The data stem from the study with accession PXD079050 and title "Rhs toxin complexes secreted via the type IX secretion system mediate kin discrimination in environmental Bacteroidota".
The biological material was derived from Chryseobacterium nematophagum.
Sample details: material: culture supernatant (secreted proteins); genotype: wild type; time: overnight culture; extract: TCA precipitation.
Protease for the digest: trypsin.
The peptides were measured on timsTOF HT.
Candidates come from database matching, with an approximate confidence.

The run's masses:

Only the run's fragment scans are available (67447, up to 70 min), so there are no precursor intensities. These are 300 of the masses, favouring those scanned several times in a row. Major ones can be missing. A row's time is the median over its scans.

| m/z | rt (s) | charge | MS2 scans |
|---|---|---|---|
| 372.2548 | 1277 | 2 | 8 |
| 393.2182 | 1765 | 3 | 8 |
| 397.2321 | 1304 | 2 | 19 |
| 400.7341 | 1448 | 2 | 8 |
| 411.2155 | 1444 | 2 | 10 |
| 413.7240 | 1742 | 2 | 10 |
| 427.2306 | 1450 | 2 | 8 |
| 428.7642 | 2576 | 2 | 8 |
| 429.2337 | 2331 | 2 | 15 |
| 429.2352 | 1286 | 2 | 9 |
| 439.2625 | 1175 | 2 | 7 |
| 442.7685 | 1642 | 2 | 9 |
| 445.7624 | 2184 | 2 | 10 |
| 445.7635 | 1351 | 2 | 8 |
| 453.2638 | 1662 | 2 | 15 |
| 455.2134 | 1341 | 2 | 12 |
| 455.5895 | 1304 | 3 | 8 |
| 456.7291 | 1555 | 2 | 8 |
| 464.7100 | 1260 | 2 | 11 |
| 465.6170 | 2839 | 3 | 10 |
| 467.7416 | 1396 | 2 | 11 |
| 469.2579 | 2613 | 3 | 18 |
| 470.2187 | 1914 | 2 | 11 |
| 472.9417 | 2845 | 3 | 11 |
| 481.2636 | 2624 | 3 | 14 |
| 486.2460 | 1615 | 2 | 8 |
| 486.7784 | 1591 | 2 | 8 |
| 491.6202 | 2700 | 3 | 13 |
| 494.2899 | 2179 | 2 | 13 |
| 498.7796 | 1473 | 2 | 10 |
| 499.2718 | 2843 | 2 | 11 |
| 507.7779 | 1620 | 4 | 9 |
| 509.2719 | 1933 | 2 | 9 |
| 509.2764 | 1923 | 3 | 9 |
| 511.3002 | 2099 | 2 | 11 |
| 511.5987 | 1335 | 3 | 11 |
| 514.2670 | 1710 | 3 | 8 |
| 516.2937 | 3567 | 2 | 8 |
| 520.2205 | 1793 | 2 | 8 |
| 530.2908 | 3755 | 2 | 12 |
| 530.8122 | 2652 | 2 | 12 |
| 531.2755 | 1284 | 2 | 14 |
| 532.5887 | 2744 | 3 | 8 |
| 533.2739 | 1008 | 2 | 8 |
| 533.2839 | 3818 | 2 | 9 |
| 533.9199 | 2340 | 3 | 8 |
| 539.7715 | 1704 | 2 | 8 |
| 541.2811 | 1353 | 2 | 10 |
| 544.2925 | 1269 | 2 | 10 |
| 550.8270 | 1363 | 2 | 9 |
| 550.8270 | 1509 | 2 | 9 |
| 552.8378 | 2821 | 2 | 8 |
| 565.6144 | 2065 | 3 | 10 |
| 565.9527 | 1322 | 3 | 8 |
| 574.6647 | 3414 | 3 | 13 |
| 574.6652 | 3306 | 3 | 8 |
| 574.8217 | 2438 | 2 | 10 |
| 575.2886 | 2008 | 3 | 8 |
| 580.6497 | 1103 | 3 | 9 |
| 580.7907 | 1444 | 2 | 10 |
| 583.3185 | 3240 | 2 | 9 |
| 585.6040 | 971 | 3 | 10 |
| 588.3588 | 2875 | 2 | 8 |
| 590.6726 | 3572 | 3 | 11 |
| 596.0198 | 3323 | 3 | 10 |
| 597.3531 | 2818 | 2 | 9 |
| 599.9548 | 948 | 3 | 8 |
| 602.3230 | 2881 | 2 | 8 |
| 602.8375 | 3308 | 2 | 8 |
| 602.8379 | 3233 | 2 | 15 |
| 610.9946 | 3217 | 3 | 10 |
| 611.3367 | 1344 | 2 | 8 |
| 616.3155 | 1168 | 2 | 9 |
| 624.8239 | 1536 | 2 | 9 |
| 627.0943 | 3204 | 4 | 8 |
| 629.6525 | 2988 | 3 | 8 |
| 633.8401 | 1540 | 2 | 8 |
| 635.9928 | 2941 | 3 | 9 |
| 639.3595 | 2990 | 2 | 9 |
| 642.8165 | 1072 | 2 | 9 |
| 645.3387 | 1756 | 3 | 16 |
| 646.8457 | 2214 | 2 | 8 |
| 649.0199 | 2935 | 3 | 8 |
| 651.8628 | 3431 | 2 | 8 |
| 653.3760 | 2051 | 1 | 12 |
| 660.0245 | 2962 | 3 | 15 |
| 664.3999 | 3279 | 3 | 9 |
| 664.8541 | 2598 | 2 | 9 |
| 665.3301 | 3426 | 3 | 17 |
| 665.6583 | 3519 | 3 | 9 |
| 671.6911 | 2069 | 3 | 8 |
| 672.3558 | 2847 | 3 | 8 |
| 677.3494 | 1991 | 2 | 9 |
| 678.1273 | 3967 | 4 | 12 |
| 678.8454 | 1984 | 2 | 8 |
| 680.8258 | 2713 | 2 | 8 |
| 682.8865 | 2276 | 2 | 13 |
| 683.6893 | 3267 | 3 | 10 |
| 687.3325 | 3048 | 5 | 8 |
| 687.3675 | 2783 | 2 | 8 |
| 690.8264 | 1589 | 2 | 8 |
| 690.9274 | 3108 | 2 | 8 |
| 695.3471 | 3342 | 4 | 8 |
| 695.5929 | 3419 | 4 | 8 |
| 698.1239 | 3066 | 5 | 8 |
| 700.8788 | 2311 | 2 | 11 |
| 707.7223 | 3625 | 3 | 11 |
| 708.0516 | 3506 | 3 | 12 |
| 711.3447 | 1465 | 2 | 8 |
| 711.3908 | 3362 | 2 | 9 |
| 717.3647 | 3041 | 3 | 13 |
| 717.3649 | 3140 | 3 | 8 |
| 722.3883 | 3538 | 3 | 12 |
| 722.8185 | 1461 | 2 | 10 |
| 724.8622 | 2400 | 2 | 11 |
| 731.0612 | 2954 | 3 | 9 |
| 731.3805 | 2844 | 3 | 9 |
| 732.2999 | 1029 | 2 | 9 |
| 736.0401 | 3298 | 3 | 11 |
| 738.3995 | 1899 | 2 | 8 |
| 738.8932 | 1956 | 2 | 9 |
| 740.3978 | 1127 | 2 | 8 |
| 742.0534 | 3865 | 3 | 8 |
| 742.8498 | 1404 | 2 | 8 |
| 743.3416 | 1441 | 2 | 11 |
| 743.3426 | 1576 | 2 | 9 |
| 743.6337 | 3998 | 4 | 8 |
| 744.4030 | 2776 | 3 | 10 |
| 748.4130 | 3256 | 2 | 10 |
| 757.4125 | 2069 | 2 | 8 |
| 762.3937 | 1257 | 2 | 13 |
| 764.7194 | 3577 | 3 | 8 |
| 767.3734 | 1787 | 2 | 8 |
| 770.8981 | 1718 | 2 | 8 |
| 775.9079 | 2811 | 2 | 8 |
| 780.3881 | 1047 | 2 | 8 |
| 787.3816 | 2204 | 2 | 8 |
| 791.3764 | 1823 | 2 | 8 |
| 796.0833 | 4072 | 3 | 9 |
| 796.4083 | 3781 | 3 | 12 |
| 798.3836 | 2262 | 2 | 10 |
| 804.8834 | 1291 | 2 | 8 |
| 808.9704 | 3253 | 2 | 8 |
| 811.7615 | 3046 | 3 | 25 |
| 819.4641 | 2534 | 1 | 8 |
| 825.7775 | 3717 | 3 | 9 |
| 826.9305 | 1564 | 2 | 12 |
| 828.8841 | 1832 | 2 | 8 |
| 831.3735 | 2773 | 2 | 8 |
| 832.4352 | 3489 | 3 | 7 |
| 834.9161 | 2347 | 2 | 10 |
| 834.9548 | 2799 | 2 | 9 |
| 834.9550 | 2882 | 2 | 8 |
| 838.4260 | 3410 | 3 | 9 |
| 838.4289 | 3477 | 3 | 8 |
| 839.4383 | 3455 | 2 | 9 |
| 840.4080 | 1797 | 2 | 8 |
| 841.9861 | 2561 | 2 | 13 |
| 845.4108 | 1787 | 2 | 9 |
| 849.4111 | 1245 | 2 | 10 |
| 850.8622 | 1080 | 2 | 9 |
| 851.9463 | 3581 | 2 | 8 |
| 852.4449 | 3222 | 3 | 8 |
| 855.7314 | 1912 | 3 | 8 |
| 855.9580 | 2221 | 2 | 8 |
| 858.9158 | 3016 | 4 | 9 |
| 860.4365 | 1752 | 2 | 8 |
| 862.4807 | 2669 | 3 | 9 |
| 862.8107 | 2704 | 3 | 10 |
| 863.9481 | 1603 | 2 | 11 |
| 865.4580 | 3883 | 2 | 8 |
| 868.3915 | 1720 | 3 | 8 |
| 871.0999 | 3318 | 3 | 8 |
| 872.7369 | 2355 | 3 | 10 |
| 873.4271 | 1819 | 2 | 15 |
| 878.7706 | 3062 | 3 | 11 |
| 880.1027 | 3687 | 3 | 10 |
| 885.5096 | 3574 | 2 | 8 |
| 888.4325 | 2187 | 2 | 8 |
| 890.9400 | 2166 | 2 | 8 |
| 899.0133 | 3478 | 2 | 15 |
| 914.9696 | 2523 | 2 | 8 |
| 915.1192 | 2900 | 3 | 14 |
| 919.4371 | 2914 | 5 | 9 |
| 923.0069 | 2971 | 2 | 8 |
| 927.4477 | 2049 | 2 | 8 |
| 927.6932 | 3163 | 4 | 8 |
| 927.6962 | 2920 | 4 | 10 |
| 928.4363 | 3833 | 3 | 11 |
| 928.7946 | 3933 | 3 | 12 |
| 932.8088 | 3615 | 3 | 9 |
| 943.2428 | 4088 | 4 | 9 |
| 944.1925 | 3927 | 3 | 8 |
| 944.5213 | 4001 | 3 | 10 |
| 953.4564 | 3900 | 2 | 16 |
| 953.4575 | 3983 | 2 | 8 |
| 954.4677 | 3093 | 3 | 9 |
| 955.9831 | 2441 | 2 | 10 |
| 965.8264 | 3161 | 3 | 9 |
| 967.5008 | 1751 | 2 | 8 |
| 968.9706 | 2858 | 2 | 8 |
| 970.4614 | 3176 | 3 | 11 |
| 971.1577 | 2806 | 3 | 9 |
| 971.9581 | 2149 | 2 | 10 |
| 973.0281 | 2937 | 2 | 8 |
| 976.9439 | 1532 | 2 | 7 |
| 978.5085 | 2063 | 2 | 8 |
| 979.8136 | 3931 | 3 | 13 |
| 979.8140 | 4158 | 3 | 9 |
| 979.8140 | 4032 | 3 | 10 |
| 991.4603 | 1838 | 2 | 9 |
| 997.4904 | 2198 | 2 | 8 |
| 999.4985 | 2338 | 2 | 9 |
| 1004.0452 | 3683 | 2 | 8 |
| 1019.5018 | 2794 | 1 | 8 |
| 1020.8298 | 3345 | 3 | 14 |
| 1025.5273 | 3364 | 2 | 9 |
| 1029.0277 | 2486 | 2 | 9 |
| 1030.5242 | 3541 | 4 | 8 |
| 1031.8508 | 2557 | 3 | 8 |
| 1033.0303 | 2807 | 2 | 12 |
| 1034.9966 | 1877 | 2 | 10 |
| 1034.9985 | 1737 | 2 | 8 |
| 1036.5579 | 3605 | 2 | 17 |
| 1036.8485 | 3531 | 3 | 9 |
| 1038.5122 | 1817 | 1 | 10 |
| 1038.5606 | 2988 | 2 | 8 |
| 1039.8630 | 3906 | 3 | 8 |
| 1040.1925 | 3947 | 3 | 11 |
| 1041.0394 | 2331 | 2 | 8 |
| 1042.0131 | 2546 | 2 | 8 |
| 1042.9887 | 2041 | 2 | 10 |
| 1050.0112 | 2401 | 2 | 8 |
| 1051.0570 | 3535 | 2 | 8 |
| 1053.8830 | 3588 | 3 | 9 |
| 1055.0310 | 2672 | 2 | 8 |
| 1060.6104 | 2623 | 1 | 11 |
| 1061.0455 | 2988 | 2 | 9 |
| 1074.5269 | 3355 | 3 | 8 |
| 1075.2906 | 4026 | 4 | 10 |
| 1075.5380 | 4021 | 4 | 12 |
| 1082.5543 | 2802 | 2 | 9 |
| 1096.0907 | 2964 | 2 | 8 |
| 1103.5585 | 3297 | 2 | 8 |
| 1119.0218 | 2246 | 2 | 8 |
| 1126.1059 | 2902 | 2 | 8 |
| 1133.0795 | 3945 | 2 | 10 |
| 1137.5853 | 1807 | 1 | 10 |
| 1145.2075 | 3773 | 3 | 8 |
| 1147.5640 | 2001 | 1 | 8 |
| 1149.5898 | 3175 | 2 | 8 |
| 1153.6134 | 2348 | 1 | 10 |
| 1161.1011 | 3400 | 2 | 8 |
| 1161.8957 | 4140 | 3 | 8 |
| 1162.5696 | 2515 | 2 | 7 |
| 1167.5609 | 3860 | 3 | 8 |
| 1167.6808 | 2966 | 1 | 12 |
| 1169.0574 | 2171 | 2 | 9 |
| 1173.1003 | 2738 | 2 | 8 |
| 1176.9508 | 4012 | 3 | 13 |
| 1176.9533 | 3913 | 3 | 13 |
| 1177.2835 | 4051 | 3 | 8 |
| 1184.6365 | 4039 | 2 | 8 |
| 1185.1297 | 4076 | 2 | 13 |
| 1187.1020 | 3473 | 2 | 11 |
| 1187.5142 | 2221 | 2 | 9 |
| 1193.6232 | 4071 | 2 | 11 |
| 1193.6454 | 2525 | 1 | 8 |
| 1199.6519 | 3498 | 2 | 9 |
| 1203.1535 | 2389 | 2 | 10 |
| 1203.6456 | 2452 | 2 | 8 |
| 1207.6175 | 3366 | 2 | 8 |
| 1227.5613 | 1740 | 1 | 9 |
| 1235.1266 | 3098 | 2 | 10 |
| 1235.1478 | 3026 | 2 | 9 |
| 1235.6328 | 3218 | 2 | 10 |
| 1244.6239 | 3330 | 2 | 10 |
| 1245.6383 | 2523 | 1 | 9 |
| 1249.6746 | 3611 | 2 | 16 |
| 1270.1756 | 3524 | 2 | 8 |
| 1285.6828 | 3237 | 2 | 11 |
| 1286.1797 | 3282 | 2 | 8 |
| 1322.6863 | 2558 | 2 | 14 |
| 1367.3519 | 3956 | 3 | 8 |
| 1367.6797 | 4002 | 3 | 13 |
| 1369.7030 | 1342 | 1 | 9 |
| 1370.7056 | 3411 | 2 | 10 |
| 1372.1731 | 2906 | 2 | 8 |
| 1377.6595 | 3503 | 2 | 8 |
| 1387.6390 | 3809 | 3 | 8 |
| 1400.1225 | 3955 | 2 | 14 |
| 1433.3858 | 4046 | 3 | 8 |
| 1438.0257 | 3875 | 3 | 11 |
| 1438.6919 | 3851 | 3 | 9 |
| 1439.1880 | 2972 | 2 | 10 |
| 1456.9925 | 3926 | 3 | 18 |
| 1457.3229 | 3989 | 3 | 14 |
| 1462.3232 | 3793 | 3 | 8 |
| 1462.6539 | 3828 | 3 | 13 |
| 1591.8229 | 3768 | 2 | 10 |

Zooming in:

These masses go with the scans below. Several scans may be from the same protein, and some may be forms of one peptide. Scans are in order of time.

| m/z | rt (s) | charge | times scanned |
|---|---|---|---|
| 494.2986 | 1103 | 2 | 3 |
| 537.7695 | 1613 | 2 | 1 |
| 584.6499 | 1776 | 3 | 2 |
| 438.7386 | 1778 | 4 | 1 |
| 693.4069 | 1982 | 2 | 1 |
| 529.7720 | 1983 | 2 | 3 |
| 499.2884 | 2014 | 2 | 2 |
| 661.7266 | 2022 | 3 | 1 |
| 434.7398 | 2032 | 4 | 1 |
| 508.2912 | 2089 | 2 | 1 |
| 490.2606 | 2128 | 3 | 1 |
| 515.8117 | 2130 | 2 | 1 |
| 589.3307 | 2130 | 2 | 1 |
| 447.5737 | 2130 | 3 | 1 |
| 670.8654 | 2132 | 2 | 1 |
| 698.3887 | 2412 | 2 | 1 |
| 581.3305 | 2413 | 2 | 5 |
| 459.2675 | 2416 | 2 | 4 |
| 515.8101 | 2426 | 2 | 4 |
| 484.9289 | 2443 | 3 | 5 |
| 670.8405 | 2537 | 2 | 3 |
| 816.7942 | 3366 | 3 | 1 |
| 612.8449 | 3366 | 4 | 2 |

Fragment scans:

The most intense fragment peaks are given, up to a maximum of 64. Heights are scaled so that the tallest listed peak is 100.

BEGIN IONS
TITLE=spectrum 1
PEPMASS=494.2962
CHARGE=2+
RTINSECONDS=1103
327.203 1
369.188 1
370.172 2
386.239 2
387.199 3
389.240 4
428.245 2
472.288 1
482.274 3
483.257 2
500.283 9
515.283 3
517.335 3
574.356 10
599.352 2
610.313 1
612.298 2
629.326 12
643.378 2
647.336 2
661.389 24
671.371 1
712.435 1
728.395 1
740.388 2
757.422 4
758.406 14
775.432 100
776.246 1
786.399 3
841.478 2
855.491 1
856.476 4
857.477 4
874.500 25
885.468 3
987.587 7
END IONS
Possible peptides: {"LVNSGKLEK": "99%"}
Labelled peaks:
- 389.24: y3
- 517.34: y4
- 574.36: y5
- 661.39: y6
- 775.43: y7
- 874.50: y8
- 327.20: b3
- 599.35: b6
- 712.44: b7
- 841.48: b8
- 643.38: y6-H2O
- 757.42: y7-H2O
- 758.41: y7-NH3
- 857.48: y8-NH3
- 987.59: prec
- 386.24: internal-SGKL
- 387.20: internal-NSGK

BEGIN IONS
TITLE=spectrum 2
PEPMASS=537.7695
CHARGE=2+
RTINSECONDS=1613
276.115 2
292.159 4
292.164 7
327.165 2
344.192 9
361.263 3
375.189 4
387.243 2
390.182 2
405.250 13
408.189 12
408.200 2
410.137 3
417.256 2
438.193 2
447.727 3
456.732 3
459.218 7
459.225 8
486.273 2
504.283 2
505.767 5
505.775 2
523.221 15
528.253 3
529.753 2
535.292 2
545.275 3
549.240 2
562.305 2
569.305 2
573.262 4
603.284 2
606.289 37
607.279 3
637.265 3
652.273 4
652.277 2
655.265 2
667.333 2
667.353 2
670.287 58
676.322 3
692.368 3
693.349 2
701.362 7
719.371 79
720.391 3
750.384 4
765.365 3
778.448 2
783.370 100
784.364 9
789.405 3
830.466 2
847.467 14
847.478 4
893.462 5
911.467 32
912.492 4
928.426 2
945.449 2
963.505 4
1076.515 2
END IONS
Possible peptides: {"YKIFDM[+15.9949]GGK": "99%"}
Labelled peaks:
- 408.19: y4
- 523.22: y5
- 670.29: y6
- 783.37: y7
- 911.47: y8
- 292.16: b2
- 405.25: b3
- 667.35: b5
- 928.43: b8
- 344.19: y4-CH4SO
- 390.18: y4-H2O
- 459.22: y5-CH4SO
- 606.29: y6-CH4SO
- 652.28: y6-H2O
- 719.37: y7-CH4SO
- 765.37: y7-H2O
- 847.47: y8-CH4SO
- 893.46: y8-H2O
- 447.73: y8-NH3^2
- 387.24: b3-H2O
- 535.29: b4-NH3
- 750.38: b6-CH4SO
- 505.77: prec-CH4SO^2
- 410.14: internal-FDM[+15.9949]
- 504.28: internal-KIFD

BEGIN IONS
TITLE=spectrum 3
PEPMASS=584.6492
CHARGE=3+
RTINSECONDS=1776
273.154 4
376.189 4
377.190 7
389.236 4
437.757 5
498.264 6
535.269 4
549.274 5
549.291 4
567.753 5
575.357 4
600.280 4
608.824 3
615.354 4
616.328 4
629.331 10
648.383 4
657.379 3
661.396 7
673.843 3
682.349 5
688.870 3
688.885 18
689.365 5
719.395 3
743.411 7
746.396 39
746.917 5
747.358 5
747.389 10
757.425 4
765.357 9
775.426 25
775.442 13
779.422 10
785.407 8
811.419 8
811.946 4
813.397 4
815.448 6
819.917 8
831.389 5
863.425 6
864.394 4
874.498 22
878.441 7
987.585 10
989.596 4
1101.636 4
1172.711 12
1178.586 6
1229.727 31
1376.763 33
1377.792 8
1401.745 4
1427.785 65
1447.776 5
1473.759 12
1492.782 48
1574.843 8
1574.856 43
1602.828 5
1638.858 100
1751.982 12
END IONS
Relative to scan 1, the neutral mass is about 764.35 Da heavier. Recurring here: scan 1's y3, y6, y7 and y8.
Possible peptides: {"IFDM[+15.9949]GGKLVNSGKLEK": "99%"}
Labelled peaks:
- 389.24: y3
- 661.40: y6
- 775.43: y7
- 874.50: y8
- 437.76: y8^2
- 987.59: y9
- 1172.71: y11
- 1229.73: y12
- 615.35: y12^2
- 1376.76: y13
- 688.89: y13^2
- 746.40: y14^2
- 1638.86: y15
- 819.92: y15^2
- 376.19: b3
- 765.36: b7
- 878.44: b8
- 1178.59: b11
- 682.35: b13^2
- 757.43: y7-H2O
- 1427.79: y14-CH4SO
- 1473.76: y14-H2O
- 1574.86: y15-CH4SO
- 811.42: y15-NH3^2
- 747.36: b7-H2O
- 673.84: b13-NH3^2
- 273.15: internal-SGK

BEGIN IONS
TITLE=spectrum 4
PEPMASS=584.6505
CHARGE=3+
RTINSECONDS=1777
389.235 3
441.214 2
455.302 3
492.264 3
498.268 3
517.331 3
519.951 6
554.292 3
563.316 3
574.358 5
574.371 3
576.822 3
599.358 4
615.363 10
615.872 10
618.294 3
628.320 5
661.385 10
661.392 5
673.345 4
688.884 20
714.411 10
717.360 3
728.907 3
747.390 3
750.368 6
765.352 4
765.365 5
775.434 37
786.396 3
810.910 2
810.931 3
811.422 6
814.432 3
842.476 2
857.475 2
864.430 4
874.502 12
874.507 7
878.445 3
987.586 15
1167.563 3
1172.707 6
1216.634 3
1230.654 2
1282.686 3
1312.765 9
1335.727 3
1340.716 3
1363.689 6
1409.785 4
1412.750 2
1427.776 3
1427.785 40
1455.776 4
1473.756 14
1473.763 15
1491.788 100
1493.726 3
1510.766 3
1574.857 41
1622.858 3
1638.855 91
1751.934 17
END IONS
Same precursor as scan 3 and at about the same time. The peaks in common include scan 3's y6, y7, y8, y9, y11, y12^2, y13^2 and y15.
Possible peptides: {"IFDM[+15.9949]GGKLVNSGKLEK": "99%"}
Labelled peaks:
- 517.33: y4
- 574.36: y5
- 661.39: y6
- 775.43: y7
- 874.50: y8
- 987.59: y9
- 1172.71: y11
- 615.36: y12^2
- 688.88: y13^2
- 1491.79: y14
- 1638.86: y15
- 765.37: b7
- 878.45: b8
- 857.48: y8-NH3
- 1312.77: y13-CH4SO
- 1427.79: y14-CH4SO
- 1473.76: y14-H2O
- 1574.86: y15-CH4SO
- 810.93: y15-H2O^2
- 811.42: y15-NH3^2
- 673.35: b13-H2O^2
- 563.32: prec-CH4SO^3
- 1751.93: prec
- 455.30: internal-KLVN

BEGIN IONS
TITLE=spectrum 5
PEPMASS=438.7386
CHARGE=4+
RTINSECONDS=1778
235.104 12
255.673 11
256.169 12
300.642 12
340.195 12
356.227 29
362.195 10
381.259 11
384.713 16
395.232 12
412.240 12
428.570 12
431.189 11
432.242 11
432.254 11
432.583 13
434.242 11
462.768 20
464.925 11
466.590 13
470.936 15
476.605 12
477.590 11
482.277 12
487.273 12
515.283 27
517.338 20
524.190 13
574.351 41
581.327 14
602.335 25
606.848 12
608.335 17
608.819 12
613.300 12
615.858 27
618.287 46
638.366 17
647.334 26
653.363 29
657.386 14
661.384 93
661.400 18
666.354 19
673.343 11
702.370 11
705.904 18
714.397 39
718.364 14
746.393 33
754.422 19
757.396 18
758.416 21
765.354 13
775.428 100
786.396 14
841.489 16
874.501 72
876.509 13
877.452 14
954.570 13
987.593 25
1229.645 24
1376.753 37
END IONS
The same neutral mass as scan 3, at another charge and at about the same time. Recurring here: scan 3's b7, y6, y7, y8, y9, y13 and y14^2.
Possible peptides: {"IFDM[+15.9949]GGKLVNSGKLEK": "99%"}
Labelled peaks:
- 517.34: y4
- 574.35: y5
- 661.38: y6
- 775.43: y7
- 874.50: y8
- 987.59: y9
- 1376.75: y13
- 746.39: y14^2
- 765.35: b7
- 758.42: y7-NH3
- 606.85: y12-NH3^2
- 714.40: y14-CH4SO^2
- 673.34: b13-H2O^2
- 434.24: prec-H2O^4
- 356.23: internal-GGKL

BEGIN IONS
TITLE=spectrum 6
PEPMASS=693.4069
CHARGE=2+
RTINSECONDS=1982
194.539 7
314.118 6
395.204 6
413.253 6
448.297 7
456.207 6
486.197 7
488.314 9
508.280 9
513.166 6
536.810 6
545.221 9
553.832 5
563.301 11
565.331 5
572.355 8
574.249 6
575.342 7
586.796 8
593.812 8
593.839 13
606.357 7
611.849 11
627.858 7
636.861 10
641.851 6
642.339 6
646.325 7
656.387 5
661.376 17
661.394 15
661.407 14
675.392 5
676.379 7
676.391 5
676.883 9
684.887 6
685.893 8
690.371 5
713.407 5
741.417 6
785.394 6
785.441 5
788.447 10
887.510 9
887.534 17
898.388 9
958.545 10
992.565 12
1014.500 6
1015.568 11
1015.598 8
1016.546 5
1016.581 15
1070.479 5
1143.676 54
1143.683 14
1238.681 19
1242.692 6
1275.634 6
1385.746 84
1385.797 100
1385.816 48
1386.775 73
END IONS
Possible peptides: {"LEKGAVNVSQ[+0.9840]LVK": "90%"}
Labelled peaks:
- 488.31: y4
- 575.34: y5
- 788.45: y7
- 887.51: y8
- 958.55: y9
- 1015.57: y10
- 1143.68: y11
- 636.86: y12^2
- 656.39: y6-H2O
- 627.86: y12-H2O^2
- 611.85: b12-NH3^2
- 684.89: prec-NH3^2
- 1385.80: prec

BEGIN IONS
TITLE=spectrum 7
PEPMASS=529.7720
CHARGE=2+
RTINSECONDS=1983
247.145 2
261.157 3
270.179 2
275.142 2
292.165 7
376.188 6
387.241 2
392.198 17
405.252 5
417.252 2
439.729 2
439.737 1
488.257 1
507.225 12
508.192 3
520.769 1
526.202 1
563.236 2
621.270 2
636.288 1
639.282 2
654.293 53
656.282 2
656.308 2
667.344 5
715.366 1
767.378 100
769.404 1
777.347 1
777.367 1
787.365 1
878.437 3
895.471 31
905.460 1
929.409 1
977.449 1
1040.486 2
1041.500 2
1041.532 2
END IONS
Compared with scan 2, this peptide measures about 15.99 Da lighter. The peaks in common include that scan's b2, b3 and b5. Shifted by that mass: that scan's y4 to 392.20, y5 to 507.23, y6 to 654.29, y7 to 767.38, y8 to 895.47.
Possible peptides: {"YKIFDMGGK": "99%"}
Labelled peaks:
- 261.16: y3
- 392.20: y4
- 507.23: y5
- 654.29: y6
- 767.38: y7
- 895.47: y8
- 292.17: b2
- 405.25: b3
- 667.34: b5
- 636.29: y6-H2O
- 878.44: y8-NH3
- 439.73: y8-NH3^2
- 275.14: b2-NH3
- 387.24: b3-H2O
- 520.77: prec-H2O^2
- 376.19: internal-IFD

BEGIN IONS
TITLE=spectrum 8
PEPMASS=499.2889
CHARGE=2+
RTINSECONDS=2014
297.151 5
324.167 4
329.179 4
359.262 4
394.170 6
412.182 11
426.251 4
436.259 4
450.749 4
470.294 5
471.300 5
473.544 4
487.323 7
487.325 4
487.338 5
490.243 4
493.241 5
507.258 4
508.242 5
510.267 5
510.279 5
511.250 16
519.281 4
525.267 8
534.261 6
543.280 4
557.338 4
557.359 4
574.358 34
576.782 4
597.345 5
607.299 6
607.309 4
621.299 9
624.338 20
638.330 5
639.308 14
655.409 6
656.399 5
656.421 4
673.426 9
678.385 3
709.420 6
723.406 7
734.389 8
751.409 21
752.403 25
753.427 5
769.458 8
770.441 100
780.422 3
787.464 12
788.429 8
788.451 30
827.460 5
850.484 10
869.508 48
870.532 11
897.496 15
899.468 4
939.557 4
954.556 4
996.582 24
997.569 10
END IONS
Possible peptides: {"GAVN[-17.0265]VSQLVK": "70%"}
Labelled peaks:
- 359.26: y3
- 487.33: y4
- 574.36: y5
- 673.43: y6
- 770.44: y7
- 869.51: y8
- 511.25: b6
- 639.31: b7
- 752.40: b8
- 470.29: y4-NH3
- 557.34: y5-NH3
- 655.41: y6-H2O
- 656.40: y6-NH3
- 426.25: y8-H2O^2
- 493.24: b6-H2O
- 621.30: b7-H2O
- 734.39: b8-H2O
- 997.57: prec
- 412.18: internal-N[-17.0265]VSQ

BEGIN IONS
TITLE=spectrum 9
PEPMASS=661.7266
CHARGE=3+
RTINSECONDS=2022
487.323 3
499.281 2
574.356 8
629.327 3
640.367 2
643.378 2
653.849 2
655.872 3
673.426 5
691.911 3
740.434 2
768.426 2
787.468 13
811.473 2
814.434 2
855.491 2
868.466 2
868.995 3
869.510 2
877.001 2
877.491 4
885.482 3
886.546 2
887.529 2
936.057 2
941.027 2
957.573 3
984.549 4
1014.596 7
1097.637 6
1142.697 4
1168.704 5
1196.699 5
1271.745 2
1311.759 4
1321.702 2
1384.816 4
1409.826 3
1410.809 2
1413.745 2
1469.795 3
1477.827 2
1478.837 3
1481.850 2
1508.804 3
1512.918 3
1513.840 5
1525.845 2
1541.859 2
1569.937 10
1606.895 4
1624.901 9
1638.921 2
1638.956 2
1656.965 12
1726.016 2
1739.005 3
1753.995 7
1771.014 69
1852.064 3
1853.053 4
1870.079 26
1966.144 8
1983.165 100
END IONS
Against scan 1, the neutral mass is about 995.58 Da heavier. Shifted by that mass: scan 1's y3 to 1384.82 (y13 here), y4 to 1512.92 (y14 here), y5 to 1569.94 (y15 here), y6 to 1656.97 (y16 here), y7 to 1771.01 (y17 here).
Possible peptides: {"LVNSGKLEKGAVNVSQLVK": "99%"}
Labelled peaks:
- 487.32: y4
- 574.36: y5
- 673.43: y6
- 787.47: y7
- 886.55: y8
- 957.57: y9
- 1014.60: y10
- 1142.70: y11
- 1271.75: y12
- 1384.82: y13
- 1512.92: y14
- 1569.94: y15
- 1656.97: y16
- 1771.01: y17
- 1870.08: y18
- 1097.64: b11
- 1196.70: b12
- 655.87: b13^2
- 1409.83: b14
- 1624.90: b16
- 869.51: b17^2
- 499.28: y10-NH3^2
- 1638.96: y16-H2O
- 1754.00: y17-NH3
- 877.00: y17-H2O^2
- 877.49: y17-NH3^2
- 1852.06: y18-H2O
- 1853.05: y18-NH3
- 1478.84: b15-H2O
- 1606.90: b16-H2O
- 1168.70: a12
- 1983.17: prec

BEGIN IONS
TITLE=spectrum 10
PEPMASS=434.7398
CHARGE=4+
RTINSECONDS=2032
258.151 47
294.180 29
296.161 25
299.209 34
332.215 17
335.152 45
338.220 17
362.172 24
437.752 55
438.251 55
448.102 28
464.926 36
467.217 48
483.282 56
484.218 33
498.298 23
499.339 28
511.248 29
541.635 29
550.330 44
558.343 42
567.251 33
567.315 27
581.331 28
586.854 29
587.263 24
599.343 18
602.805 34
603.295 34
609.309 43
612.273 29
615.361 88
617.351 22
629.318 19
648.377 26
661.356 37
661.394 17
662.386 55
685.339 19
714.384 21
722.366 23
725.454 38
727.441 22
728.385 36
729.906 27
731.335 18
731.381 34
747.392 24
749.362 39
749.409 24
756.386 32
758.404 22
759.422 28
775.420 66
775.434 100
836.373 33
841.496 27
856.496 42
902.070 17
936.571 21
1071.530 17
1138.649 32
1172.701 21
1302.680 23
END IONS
Relative to scan 5, the neutral mass is about 16.00 Da lighter. The peaks in common include that scan's y6 and y7. Shifted by that mass: that scan's b7 to 749.36.
Possible peptides: {"IFDMGGKLVNSGKLEK": "90%"}
Labelled peaks:
- 661.39: y6
- 775.43: y7
- 437.75: y8^2
- 558.34: y10^2
- 1172.70: y11
- 586.85: y11^2
- 615.36: y12^2
- 749.36: b7
- 758.40: y7-NH3
- 856.50: y8-H2O
- 299.21: internal-GKL
- 438.25: y8^2 iso1

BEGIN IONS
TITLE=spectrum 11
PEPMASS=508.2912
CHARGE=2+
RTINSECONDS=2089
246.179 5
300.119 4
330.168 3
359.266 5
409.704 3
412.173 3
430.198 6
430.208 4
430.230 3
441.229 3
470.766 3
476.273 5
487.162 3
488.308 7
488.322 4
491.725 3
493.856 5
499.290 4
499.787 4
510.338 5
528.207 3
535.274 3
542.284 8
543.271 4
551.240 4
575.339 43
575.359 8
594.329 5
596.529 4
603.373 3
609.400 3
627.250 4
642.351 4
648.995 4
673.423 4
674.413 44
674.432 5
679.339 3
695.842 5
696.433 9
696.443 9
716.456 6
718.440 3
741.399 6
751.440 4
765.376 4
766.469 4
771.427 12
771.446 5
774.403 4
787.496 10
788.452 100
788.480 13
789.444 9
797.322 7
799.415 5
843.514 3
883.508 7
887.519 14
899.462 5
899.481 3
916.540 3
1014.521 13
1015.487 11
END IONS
Against scan 6, this peptide measures about 370.23 Da lighter. The peaks in common include scan 6's y4, y5, y7 and y8.
Possible peptides: {"GAVNVSQ[+0.9840]LVK": "99%"}
Labelled peaks:
- 246.18: y2
- 359.27: y3
- 488.31: y4
- 575.34: y5
- 674.41: y6
- 788.45: y7
- 887.52: y8
- 771.43: y7-NH3
- 499.29: prec-H2O^2
- 330.17: internal-SQ[+0.9840]L
- 499.79: prec-H2O^2 iso1

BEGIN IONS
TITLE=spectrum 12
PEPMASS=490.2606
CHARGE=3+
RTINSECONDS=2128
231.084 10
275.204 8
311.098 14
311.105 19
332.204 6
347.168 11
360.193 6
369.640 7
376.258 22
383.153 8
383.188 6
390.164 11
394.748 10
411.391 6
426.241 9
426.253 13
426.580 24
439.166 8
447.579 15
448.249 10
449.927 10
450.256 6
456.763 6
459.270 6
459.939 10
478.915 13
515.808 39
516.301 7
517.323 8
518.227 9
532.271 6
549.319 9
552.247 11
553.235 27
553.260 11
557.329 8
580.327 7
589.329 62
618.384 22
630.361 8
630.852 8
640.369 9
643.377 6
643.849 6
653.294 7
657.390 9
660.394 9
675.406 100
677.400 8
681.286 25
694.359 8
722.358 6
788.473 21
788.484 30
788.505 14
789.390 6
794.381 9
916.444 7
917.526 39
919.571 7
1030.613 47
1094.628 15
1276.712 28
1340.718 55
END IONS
Possible peptides: {"GAYM[+15.9949]IEIGEITKK": "99%"}
Labelled peaks:
- 275.20: y2
- 376.26: y3
- 618.38: y5
- 675.41: y6
- 788.48: y7
- 394.75: y7^2
- 917.53: y8
- 459.27: y8^2
- 1030.61: y9
- 515.81: y9^2
- 589.33: y10^2
- 1340.72: y11
- 447.58: y11^3
- 439.17: b4
- 552.25: b5
- 681.29: b6
- 794.38: b7
- 657.39: y6-H2O
- 450.26: y8-H2O^2
- 557.33: y10-CH4SO^2
- 580.33: y10-H2O^2
- 1276.71: y11-CH4SO
- 916.44: b9-CH4SO
- 653.29: a6
- 311.11: internal-YM[+15.9949]
- 553.24: internal-YM[+15.9949]IE

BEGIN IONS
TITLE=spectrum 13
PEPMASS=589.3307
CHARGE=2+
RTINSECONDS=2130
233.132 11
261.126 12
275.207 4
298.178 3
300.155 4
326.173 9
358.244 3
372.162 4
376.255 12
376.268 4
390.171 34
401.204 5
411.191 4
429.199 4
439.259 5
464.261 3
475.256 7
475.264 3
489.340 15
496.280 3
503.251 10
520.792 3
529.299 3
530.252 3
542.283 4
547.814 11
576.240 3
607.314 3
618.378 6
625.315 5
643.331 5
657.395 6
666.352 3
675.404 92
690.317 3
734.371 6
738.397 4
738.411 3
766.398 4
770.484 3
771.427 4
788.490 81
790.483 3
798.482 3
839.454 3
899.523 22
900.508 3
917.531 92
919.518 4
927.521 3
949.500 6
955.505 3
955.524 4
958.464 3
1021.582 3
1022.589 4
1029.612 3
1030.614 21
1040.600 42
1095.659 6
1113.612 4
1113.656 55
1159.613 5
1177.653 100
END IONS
Relative to scan 12, this peptide measures about 291.11 Da lighter. Recurring here: that scan's y2, y3, y5, y6, y7, y8 and y9. Shifted by that mass: scan 12's b5 to 261.13 (b2 here), b6 to 390.17 (b3 here).
Possible peptides: {"M[+15.9949]IEIGEITKK": "99%"}
Labelled peaks:
- 275.21: y2
- 376.26: y3
- 489.34: y4
- 618.38: y5
- 675.40: y6
- 788.49: y7
- 917.53: y8
- 1030.61: y9
- 261.13: b2
- 390.17: b3
- 503.25: b4
- 358.24: y3-H2O
- 657.40: y6-H2O
- 770.48: y7-H2O
- 899.52: y8-H2O
- 900.51: y8-NH3
- 326.17: b3-CH4SO
- 372.16: b3-H2O
- 439.26: b4-CH4SO
- 496.28: b5-CH4SO
- 625.32: b6-CH4SO
- 839.45: b8-CH4SO
- 233.13: a2
- 475.26: a4
- 1177.65: prec
- 300.16: internal-EIG
- 401.20: internal-GEIT
- 429.20: internal-EIGE

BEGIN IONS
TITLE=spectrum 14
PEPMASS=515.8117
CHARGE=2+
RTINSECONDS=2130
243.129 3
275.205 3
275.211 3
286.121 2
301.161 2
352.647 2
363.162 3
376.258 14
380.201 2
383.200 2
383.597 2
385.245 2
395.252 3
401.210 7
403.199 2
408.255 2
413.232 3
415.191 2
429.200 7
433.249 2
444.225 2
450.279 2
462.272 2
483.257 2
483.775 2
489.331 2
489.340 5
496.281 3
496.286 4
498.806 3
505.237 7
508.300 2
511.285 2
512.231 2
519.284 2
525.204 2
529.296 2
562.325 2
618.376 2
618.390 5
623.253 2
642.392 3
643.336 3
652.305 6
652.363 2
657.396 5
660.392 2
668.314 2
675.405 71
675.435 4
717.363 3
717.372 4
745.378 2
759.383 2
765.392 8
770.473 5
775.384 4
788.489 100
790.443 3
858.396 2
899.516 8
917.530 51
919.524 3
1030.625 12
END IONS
Relative to scan 13, the neutral mass is about 147.04 Da lighter. The peaks in common include scan 13's y2, y3, y4, y5, y6, y7 and y8. Moved by the same mass: scan 13's b3 to 243.13 (b2 here).
Possible peptides: {"IEIGEITKK": "99%"}
Labelled peaks:
- 275.21: y2
- 376.26: y3
- 489.34: y4
- 618.38: y5
- 675.41: y6
- 788.49: y7
- 917.53: y8
- 243.13: b2
- 413.23: b4
- 657.40: y6-H2O
- 770.47: y7-H2O
- 899.52: y8-H2O
- 385.25: a4
- 429.20: internal-EIGE

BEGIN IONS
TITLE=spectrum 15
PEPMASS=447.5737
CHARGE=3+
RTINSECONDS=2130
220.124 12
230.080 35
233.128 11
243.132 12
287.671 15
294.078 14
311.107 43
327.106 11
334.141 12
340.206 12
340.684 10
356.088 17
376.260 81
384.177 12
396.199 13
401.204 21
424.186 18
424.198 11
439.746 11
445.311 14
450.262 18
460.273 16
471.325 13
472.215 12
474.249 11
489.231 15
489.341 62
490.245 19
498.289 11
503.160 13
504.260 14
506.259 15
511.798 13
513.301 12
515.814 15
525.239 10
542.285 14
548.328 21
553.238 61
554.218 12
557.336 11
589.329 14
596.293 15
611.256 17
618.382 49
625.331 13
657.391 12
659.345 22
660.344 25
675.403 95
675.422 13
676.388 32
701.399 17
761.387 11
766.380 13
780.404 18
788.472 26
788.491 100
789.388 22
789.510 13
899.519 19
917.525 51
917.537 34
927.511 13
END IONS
Relative to scan 12, this peptide measures about 128.06 Da lighter. Recurring here: scan 12's y3, y5, y6, y7, y8, y9^2 and y10^2. Moved by the same mass: that scan's b4 to 311.11 (b2 here), b5 to 424.19 (b3 here), b6 to 553.24 (b4 here).
Possible peptides: {"YM[+15.9949]IEIGEITKK": "99%"}
Labelled peaks:
- 376.26: y3
- 489.34: y4
- 618.38: y5
- 675.40: y6
- 788.49: y7
- 917.53: y8
- 515.81: y9^2
- 589.33: y10^2
- 311.11: b2
- 424.19: b3
- 553.24: b4
- 471.33: y4-H2O
- 657.39: y6-H2O
- 899.52: y8-H2O
- 450.26: y8-H2O^2
- 659.35: b6-CH4SO
- 396.20: a3
- 525.24: a4
- 243.13: internal-IE
- 401.20: internal-GEIT

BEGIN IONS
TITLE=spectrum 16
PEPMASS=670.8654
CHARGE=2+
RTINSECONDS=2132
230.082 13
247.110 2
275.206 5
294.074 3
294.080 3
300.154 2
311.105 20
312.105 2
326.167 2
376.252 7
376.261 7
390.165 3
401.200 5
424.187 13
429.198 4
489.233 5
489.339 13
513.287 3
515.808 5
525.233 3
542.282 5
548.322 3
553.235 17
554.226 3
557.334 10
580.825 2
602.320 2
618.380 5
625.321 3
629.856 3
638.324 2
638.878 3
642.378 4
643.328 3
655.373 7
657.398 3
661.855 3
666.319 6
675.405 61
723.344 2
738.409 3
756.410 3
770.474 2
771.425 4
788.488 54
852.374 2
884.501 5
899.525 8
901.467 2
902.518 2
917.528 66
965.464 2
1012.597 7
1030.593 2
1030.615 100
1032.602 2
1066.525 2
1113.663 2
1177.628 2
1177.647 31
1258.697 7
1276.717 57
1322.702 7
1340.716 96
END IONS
Same neutral mass as scan 15, at another charge and at about the same time. Recurring here: that scan's b4, y3, y4, y5, y6, y7, y8 and y9^2.
Possible peptides: {"YM[+15.9949]IEIGEITKK": "99%"}
Labelled peaks:
- 275.21: y2
- 376.25: y3
- 489.34: y4
- 618.38: y5
- 675.41: y6
- 788.49: y7
- 917.53: y8
- 1030.62: y9
- 515.81: y9^2
- 1177.65: y10
- 311.11: b2
- 424.19: b3
- 553.24: b4
- 666.32: b5
- 723.34: b6
- 852.37: b7
- 965.46: b8
- 1066.53: b9
- 657.40: y6-H2O
- 770.47: y7-H2O
- 899.53: y8-H2O
- 1012.60: y9-H2O
- 580.83: y10-NH3^2
- 489.23: b4-CH4SO
- 602.32: b5-CH4SO
- 901.47: b8-CH4SO
- 525.23: a4
- 638.32: a5
- 661.86: prec-H2O^2
- 1340.72: prec
- 300.15: internal-EIG
- 401.20: internal-GEIT
- 429.20: internal-EIGE

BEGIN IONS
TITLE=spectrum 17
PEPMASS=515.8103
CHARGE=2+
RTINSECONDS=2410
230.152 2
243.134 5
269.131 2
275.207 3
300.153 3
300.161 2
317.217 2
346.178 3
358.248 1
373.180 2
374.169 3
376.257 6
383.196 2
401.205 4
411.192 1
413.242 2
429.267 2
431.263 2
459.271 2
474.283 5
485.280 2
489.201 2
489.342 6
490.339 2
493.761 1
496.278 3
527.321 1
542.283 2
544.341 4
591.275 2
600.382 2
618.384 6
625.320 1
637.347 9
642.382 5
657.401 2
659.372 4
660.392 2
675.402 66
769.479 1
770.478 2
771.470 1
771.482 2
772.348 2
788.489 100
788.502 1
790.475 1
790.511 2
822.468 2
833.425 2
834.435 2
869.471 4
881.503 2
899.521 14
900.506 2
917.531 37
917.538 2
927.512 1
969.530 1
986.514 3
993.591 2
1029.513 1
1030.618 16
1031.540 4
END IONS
Same precursor as scan 14, but 5 min later. Recurring here: that scan's b4, y2, y3, y4, y5, y6, y7 and y8.
Possible peptides: {"IEIGEITKK": "99%"}
Labelled peaks:
- 275.21: y2
- 376.26: y3
- 489.34: y4
- 618.38: y5
- 675.40: y6
- 788.49: y7
- 917.53: y8
- 459.27: y8^2
- 243.13: b2
- 413.24: b4
- 542.28: b5
- 358.25: y3-H2O
- 657.40: y6-H2O
- 770.48: y7-H2O
- 771.47: y7-NH3
- 899.52: y8-H2O
- 900.51: y8-NH3
- 1030.62: prec
- 230.15: internal-TK
- 300.15: internal-EIG
- 401.21: internal-GEIT

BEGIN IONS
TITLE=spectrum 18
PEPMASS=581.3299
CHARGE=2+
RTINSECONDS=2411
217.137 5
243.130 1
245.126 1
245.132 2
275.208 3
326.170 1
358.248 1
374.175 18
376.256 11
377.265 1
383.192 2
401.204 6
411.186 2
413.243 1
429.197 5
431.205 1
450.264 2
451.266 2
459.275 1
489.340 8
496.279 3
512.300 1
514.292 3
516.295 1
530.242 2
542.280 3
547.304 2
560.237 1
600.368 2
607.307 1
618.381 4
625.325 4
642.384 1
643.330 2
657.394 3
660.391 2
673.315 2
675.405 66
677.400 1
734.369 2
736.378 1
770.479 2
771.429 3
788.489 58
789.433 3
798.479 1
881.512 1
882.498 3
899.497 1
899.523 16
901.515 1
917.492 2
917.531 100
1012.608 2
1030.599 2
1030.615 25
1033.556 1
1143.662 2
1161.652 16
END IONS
Relative to scan 13, the neutral mass is about 16.00 Da lighter. Recurring here: that scan's y2, y3, y4, y5, y6, y7, y8 and y9. Moved by the same mass: that scan's b2 to 245.13, b3 to 374.18.
Possible peptides: {"MIEIGEITKK": "99%"}
Labelled peaks:
- 275.21: y2
- 376.26: y3
- 489.34: y4
- 618.38: y5
- 675.41: y6
- 788.49: y7
- 917.53: y8
- 1030.62: y9
- 245.13: b2
- 374.18: b3
- 358.25: y3-H2O
- 600.37: y5-H2O
- 657.39: y6-H2O
- 770.48: y7-H2O
- 899.52: y8-H2O
- 450.26: y8-H2O^2
- 1012.61: y9-H2O
- 217.14: a2
- 1161.65: prec
- 401.20: internal-GEIT
- 413.24: internal-IEIG
- 429.20: internal-EIGE

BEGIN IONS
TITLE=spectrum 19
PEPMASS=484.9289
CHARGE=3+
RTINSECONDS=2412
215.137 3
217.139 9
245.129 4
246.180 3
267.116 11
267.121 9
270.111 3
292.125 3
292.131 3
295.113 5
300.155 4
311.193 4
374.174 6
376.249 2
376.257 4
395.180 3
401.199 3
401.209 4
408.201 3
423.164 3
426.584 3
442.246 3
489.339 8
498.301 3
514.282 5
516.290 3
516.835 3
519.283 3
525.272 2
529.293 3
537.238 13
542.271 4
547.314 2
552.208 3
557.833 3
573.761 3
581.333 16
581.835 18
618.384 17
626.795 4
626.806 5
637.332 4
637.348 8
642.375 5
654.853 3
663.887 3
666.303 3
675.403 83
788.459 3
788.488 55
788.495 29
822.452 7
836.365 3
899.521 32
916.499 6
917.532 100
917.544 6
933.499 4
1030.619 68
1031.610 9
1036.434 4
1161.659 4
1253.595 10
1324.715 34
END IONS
Against scan 12, this peptide measures about 16.00 Da lighter. Recurring here: scan 12's y3, y5, y6, y7, y8 and y9. Moved by the same mass, divided by the ion's charge: scan 12's b4 to 423.16, y10^2 to 581.33, y11 to 1324.72, y11^3 to 442.25.
Possible peptides: {"GAYMIEIGEITKK": "99%"}
Labelled peaks:
- 376.26: y3
- 489.34: y4
- 618.38: y5
- 675.40: y6
- 788.49: y7
- 917.53: y8
- 1030.62: y9
- 1161.66: y10
- 581.33: y10^2
- 1324.72: y11
- 442.25: y11^3
- 292.13: b3
- 423.16: b4
- 899.52: y8-H2O
- 267.12: internal-YM-CO
- 295.11: internal-YM
- 300.16: internal-EIG
- 374.17: internal-MIE
- 537.24: internal-YMIE
- 581.84: y10^2 iso1

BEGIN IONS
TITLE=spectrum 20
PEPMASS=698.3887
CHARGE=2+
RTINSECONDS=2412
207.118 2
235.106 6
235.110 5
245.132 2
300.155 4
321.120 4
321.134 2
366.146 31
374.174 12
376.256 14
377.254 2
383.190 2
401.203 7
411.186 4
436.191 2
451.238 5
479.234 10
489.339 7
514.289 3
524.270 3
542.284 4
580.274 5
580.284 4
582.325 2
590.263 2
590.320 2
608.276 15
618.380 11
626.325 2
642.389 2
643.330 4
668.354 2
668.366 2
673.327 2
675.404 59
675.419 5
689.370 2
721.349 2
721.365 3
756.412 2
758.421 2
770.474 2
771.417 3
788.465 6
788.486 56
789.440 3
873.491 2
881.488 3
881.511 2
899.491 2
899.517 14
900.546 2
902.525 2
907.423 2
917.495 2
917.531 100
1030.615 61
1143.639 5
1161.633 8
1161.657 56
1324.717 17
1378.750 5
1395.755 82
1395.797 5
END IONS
Against scan 19, the neutral mass is about 57.00 Da lighter. Recurring here: that scan's y4, y5, y6, y7, y8, y9, y10 and y11.
Possible peptides: {"AYMIEIGEITKK": "99%"}
Labelled peaks:
- 376.26: y3
- 489.34: y4
- 618.38: y5
- 675.40: y6
- 788.49: y7
- 917.53: y8
- 1030.62: y9
- 1161.66: y10
- 1324.72: y11
- 235.11: b2
- 366.15: b3
- 479.23: b4
- 608.28: b5
- 721.37: b6
- 907.42: b8
- 770.47: y7-H2O
- 899.52: y8-H2O
- 1143.64: y10-H2O
- 590.26: b5-H2O
- 451.24: a4
- 580.28: a5
- 689.37: prec-H2O^2
- 1395.76: prec
- 245.13: internal-MI
- 300.16: internal-EIG
- 374.17: internal-MIE
- 401.20: internal-GEIT

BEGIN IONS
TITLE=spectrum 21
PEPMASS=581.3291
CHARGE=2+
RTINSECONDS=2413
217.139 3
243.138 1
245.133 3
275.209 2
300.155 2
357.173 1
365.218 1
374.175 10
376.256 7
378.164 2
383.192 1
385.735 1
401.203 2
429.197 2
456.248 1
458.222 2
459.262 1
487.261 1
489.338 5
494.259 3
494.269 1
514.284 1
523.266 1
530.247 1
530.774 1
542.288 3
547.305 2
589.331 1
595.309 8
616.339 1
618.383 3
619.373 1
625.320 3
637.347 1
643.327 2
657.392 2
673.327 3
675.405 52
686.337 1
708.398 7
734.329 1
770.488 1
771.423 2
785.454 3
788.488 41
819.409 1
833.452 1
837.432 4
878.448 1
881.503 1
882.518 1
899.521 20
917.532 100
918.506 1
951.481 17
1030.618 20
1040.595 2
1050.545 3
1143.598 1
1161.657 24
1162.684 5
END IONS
Same precursor as scan 18 and at about the same time. Recurring here: scan 18's y2, y3, y4, y5, y6, y7, y8 and y9.
Possible peptides: {"MIEIGEITKK": "99%"}
Labelled peaks:
- 275.21: y2
- 376.26: y3
- 489.34: y4
- 618.38: y5
- 675.41: y6
- 788.49: y7
- 917.53: y8
- 1030.62: y9
- 245.13: b2
- 374.18: b3
- 487.26: b4
- 673.33: b6
- 657.39: y6-H2O
- 899.52: y8-H2O
- 217.14: a2
- 459.26: a4
- 1161.66: prec
- 300.16: internal-EIG
- 401.20: internal-GEIT
- 429.20: internal-EIGE

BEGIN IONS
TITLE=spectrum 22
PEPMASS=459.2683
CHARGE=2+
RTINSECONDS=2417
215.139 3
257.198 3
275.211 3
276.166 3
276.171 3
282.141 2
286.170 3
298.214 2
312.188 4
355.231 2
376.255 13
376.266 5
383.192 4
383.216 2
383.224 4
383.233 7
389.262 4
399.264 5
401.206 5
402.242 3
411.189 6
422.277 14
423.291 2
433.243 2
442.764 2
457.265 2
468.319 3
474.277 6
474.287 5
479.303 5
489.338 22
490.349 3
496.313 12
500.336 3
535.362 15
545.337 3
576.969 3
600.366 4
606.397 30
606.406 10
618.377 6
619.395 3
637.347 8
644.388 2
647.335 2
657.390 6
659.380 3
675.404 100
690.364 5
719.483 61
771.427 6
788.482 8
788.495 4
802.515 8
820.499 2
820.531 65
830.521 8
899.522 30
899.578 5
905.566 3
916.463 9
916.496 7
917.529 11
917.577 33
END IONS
Compared with scan 17, the neutral mass is about 113.08 Da lighter. Shared peaks include scan 17's y2, y3, y4, y5, y6 and y7.
Possible peptides: {"EIGEITKK": "99%"}
Labelled peaks:
- 275.21: y2
- 376.26: y3
- 489.34: y4
- 618.38: y5
- 675.40: y6
- 788.48: y7
- 771.43: b7
- 257.20: y2-H2O
- 600.37: y5-H2O
- 657.39: y6-H2O
- 282.14: b3-H2O
- 411.19: b4-H2O
- 215.14: a2
- 917.53: prec
- 401.21: internal-GEIT

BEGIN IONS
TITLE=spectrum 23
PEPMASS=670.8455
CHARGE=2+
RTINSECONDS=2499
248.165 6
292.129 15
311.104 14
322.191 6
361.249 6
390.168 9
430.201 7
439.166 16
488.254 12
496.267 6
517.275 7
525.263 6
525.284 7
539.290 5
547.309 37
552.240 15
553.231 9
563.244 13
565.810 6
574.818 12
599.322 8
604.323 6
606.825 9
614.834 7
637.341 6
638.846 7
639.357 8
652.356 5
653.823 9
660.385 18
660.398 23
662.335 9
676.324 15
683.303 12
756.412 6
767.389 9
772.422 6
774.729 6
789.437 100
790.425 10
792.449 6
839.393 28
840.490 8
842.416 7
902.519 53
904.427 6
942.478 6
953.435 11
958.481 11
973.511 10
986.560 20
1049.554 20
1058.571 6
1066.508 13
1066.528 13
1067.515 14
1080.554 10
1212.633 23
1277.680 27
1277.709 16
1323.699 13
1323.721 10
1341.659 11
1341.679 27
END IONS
Against scan 12, the neutral mass is about 128.08 Da lighter. Recurring here: scan 12's b4 and b5. Shifted by that mass, divided by the ion's charge: that scan's y6 to 547.31 (y5 here), y7 to 660.40 (y6 here), y8 to 789.44 (y7 here), y9 to 902.52 (y8 here), y10^2 to 525.28 (y9^2 here).
Possible peptides: {"GAYM[+15.9949]IEIGEITK": "99%"}
Labelled peaks:
- 248.17: y2
- 361.25: y3
- 547.31: y5
- 660.40: y6
- 789.44: y7
- 902.52: y8
- 1049.55: y9
- 525.28: y9^2
- 1212.63: y10
- 292.13: b3
- 439.17: b4
- 552.24: b5
- 322.19: y6-NH3^2
- 772.42: y7-NH3
- 488.25: b5-CH4SO
- 638.85: prec-CH4SO^2
- 662.34: prec-NH3^2
- 390.17: internal-M[+15.9949]IE
- 553.23: internal-YM[+15.9949]IE

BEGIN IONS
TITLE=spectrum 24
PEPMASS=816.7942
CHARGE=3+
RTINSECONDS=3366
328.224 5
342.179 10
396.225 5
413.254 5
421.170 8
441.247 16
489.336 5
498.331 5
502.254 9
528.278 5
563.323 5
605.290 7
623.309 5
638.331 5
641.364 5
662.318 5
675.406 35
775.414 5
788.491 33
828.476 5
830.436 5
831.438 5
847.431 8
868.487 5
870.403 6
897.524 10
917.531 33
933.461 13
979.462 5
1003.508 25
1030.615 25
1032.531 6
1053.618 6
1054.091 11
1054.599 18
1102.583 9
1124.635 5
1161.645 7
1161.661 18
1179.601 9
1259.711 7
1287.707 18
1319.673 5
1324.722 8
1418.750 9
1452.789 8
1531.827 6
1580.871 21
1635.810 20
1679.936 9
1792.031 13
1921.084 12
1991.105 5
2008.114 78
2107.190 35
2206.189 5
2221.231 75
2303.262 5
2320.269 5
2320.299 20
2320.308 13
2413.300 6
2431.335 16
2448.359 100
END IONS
Compared with scan 19, this peptide measures about 995.60 Da heavier. The peaks in common include that scan's y4, y6, y7, y8, y9, y10 and y11. Moved by the same mass: scan 19's b3 to 1287.71 (b13 here), b4 to 1418.75 (b14 here).
Possible peptides: {"GAVNVSQLVKGAYMIEIGEITKK": "99%"}
Labelled peaks:
- 489.34: y4
- 675.41: y6
- 788.49: y7
- 917.53: y8
- 1030.62: y9
- 1161.66: y10
- 1324.72: y11
- 1452.79: y13
- 1580.87: y14
- 1679.94: y15
- 1921.08: y17
- 2008.11: y18
- 2107.19: y19
- 1054.09: y19^2
- 2221.23: y20
- 2320.30: y21
- 342.18: b4
- 441.25: b5
- 528.28: b6
- 868.49: b9
- 1053.62: b11
- 1124.64: b12
- 1287.71: b13
- 1418.75: b14
- 1531.83: b15
- 1991.11: y18-NH3
- 2303.26: y21-NH3
- 638.33: b7-H2O
- 413.25: a5
- 1259.71: a13
- 2448.36: prec
- 1054.60: y19^2 iso1

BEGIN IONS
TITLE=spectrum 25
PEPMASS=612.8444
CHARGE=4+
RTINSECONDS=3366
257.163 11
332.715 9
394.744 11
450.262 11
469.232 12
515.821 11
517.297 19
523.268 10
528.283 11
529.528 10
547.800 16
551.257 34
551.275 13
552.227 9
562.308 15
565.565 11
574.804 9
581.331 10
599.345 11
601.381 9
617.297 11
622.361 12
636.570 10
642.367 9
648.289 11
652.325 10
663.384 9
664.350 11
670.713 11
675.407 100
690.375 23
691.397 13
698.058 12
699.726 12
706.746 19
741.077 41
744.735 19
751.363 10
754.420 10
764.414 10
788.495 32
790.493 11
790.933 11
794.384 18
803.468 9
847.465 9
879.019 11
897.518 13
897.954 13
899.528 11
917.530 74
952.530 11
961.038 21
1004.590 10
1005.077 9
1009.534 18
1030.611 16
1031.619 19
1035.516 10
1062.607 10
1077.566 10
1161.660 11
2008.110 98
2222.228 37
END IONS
Same neutral mass as scan 24, in a different charge state and at about the same time. The peaks in common include scan 24's b6, y6, y7, y8, y9, y10 and y18.
Possible peptides: {"GAVNVSQLVKGAYMIEIGEITKK": "90%"}
Labelled peaks:
- 675.41: y6
- 788.50: y7
- 394.74: y7^2
- 917.53: y8
- 1030.61: y9
- 1161.66: y10
- 581.33: y10^2
- 790.93: y14^2
- 961.04: y17^2
- 2008.11: y18
- 741.08: y20^3
- 528.28: b6
- 899.53: y8-H2O
- 450.26: y8-H2O^2
- 952.53: y17-NH3^2
- 1031.62: y9 iso1

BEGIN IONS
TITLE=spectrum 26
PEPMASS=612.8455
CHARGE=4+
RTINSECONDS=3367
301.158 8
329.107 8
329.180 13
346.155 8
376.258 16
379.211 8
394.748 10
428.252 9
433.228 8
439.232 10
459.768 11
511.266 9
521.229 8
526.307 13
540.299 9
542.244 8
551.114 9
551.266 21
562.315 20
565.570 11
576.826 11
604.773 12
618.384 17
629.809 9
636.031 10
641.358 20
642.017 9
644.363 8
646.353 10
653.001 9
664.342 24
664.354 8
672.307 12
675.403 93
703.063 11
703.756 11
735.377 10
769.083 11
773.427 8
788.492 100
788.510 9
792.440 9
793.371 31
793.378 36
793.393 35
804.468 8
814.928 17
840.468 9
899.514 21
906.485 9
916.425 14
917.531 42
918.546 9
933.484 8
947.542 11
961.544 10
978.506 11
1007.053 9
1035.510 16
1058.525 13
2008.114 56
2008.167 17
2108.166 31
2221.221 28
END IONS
Same precursor as scan 25 and at about the same time. Recurring here: scan 25's y6, y7, y7^2, y8 and y18.
Possible peptides: {"GAVNVSQLVKGAYMIEIGEITKK": "90%"}
Labelled peaks:
- 376.26: y3
- 618.38: y5
- 675.40: y6
- 788.49: y7
- 394.75: y7^2
- 917.53: y8
- 840.47: y15^2
- 2008.11: y18
- 703.06: y19^3
- 2221.22: y20
- 644.36: b13^2
- 899.51: y8-H2O
- 329.18: internal-SQL
- 428.25: internal-VSQL

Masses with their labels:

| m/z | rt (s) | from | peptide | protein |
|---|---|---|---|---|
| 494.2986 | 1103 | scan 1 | LVNSGKLEK | T9SS C-terminal target domain-containing protein (A0A3M7LD22) |
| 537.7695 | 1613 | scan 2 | YKIFDM[+15.9949]GGK | T9SS C-terminal target domain-containing protein (A0A3M7LD22) |
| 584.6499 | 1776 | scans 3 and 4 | IFDM[+15.9949]GGKLVNSGKLEK | T9SS C-terminal target domain-containing protein (A0A3M7LD22) |
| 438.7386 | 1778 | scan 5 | IFDM[+15.9949]GGKLVNSGKLEK | T9SS C-terminal target domain-containing protein (A0A3M7LD22) |
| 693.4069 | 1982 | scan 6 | LEKGAVNVSQ[+0.9840]LVK | T9SS C-terminal target domain-containing protein (A0A3M7LD22) |
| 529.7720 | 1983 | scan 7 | YKIFDMGGK | T9SS C-terminal target domain-containing protein (A0A3M7LD22) |
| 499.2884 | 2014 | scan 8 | GAVN[-17.0265]VSQLVK (uncertain) | T9SS C-terminal target domain-containing protein (A0A3M7LD22), if the peptide is right |
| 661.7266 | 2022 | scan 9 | LVNSGKLEKGAVNVSQLVK | T9SS C-terminal target domain-containing protein (A0A3M7LD22) |
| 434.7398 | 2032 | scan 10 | IFDMGGKLVNSGKLEK | T9SS C-terminal target domain-containing protein (A0A3M7LD22) |
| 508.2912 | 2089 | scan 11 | GAVNVSQ[+0.9840]LVK | T9SS C-terminal target domain-containing protein (A0A3M7LD22) |
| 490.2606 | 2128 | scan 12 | GAYM[+15.9949]IEIGEITKK | T9SS C-terminal target domain-containing protein (A0A3M7LD22) |
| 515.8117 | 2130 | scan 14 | IEIGEITKK | T9SS C-terminal target domain-containing protein (A0A3M7LD22) |
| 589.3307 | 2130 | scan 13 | M[+15.9949]IEIGEITKK | T9SS C-terminal target domain-containing protein (A0A3M7LD22) |
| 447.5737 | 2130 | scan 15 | YM[+15.9949]IEIGEITKK | T9SS C-terminal target domain-containing protein (A0A3M7LD22) |
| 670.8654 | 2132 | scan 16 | YM[+15.9949]IEIGEITKK | T9SS C-terminal target domain-containing protein (A0A3M7LD22) |
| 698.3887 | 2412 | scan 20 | AYMIEIGEITKK | T9SS C-terminal target domain-containing protein (A0A3M7LD22) |
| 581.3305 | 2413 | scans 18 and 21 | MIEIGEITKK | T9SS C-terminal target domain-containing protein (A0A3M7LD22) |
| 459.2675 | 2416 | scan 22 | EIGEITKK | T9SS C-terminal target domain-containing protein (A0A3M7LD22) |
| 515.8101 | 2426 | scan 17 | IEIGEITKK | T9SS C-terminal target domain-containing protein (A0A3M7LD22) |
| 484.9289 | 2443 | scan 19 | GAYMIEIGEITKK | T9SS C-terminal target domain-containing protein (A0A3M7LD22) |
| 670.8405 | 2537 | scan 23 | GAYM[+15.9949]IEIGEITK | T9SS C-terminal target domain-containing protein (A0A3M7LD22) |
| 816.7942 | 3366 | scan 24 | GAVNVSQLVKGAYMIEIGEITKK | T9SS C-terminal target domain-containing protein (A0A3M7LD22) |
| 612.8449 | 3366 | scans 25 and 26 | GAVNVSQLVKGAYMIEIGEITKK | T9SS C-terminal target domain-containing protein (A0A3M7LD22) |

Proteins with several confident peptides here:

- Scans 1, 2, 3, 4, 5, 6, 7, 9, 10, 11, 12, 13, 14, 15, 16, 17, 18, 19, 20, 21, 22, 23, 24, 25 and 26: 14 peptides of T9SS C-terminal target domain-containing protein (D1632_11050, A0A3M7LD22). These scans cover residues 931-971 of its 975 residues. Scan 8 may belong here too.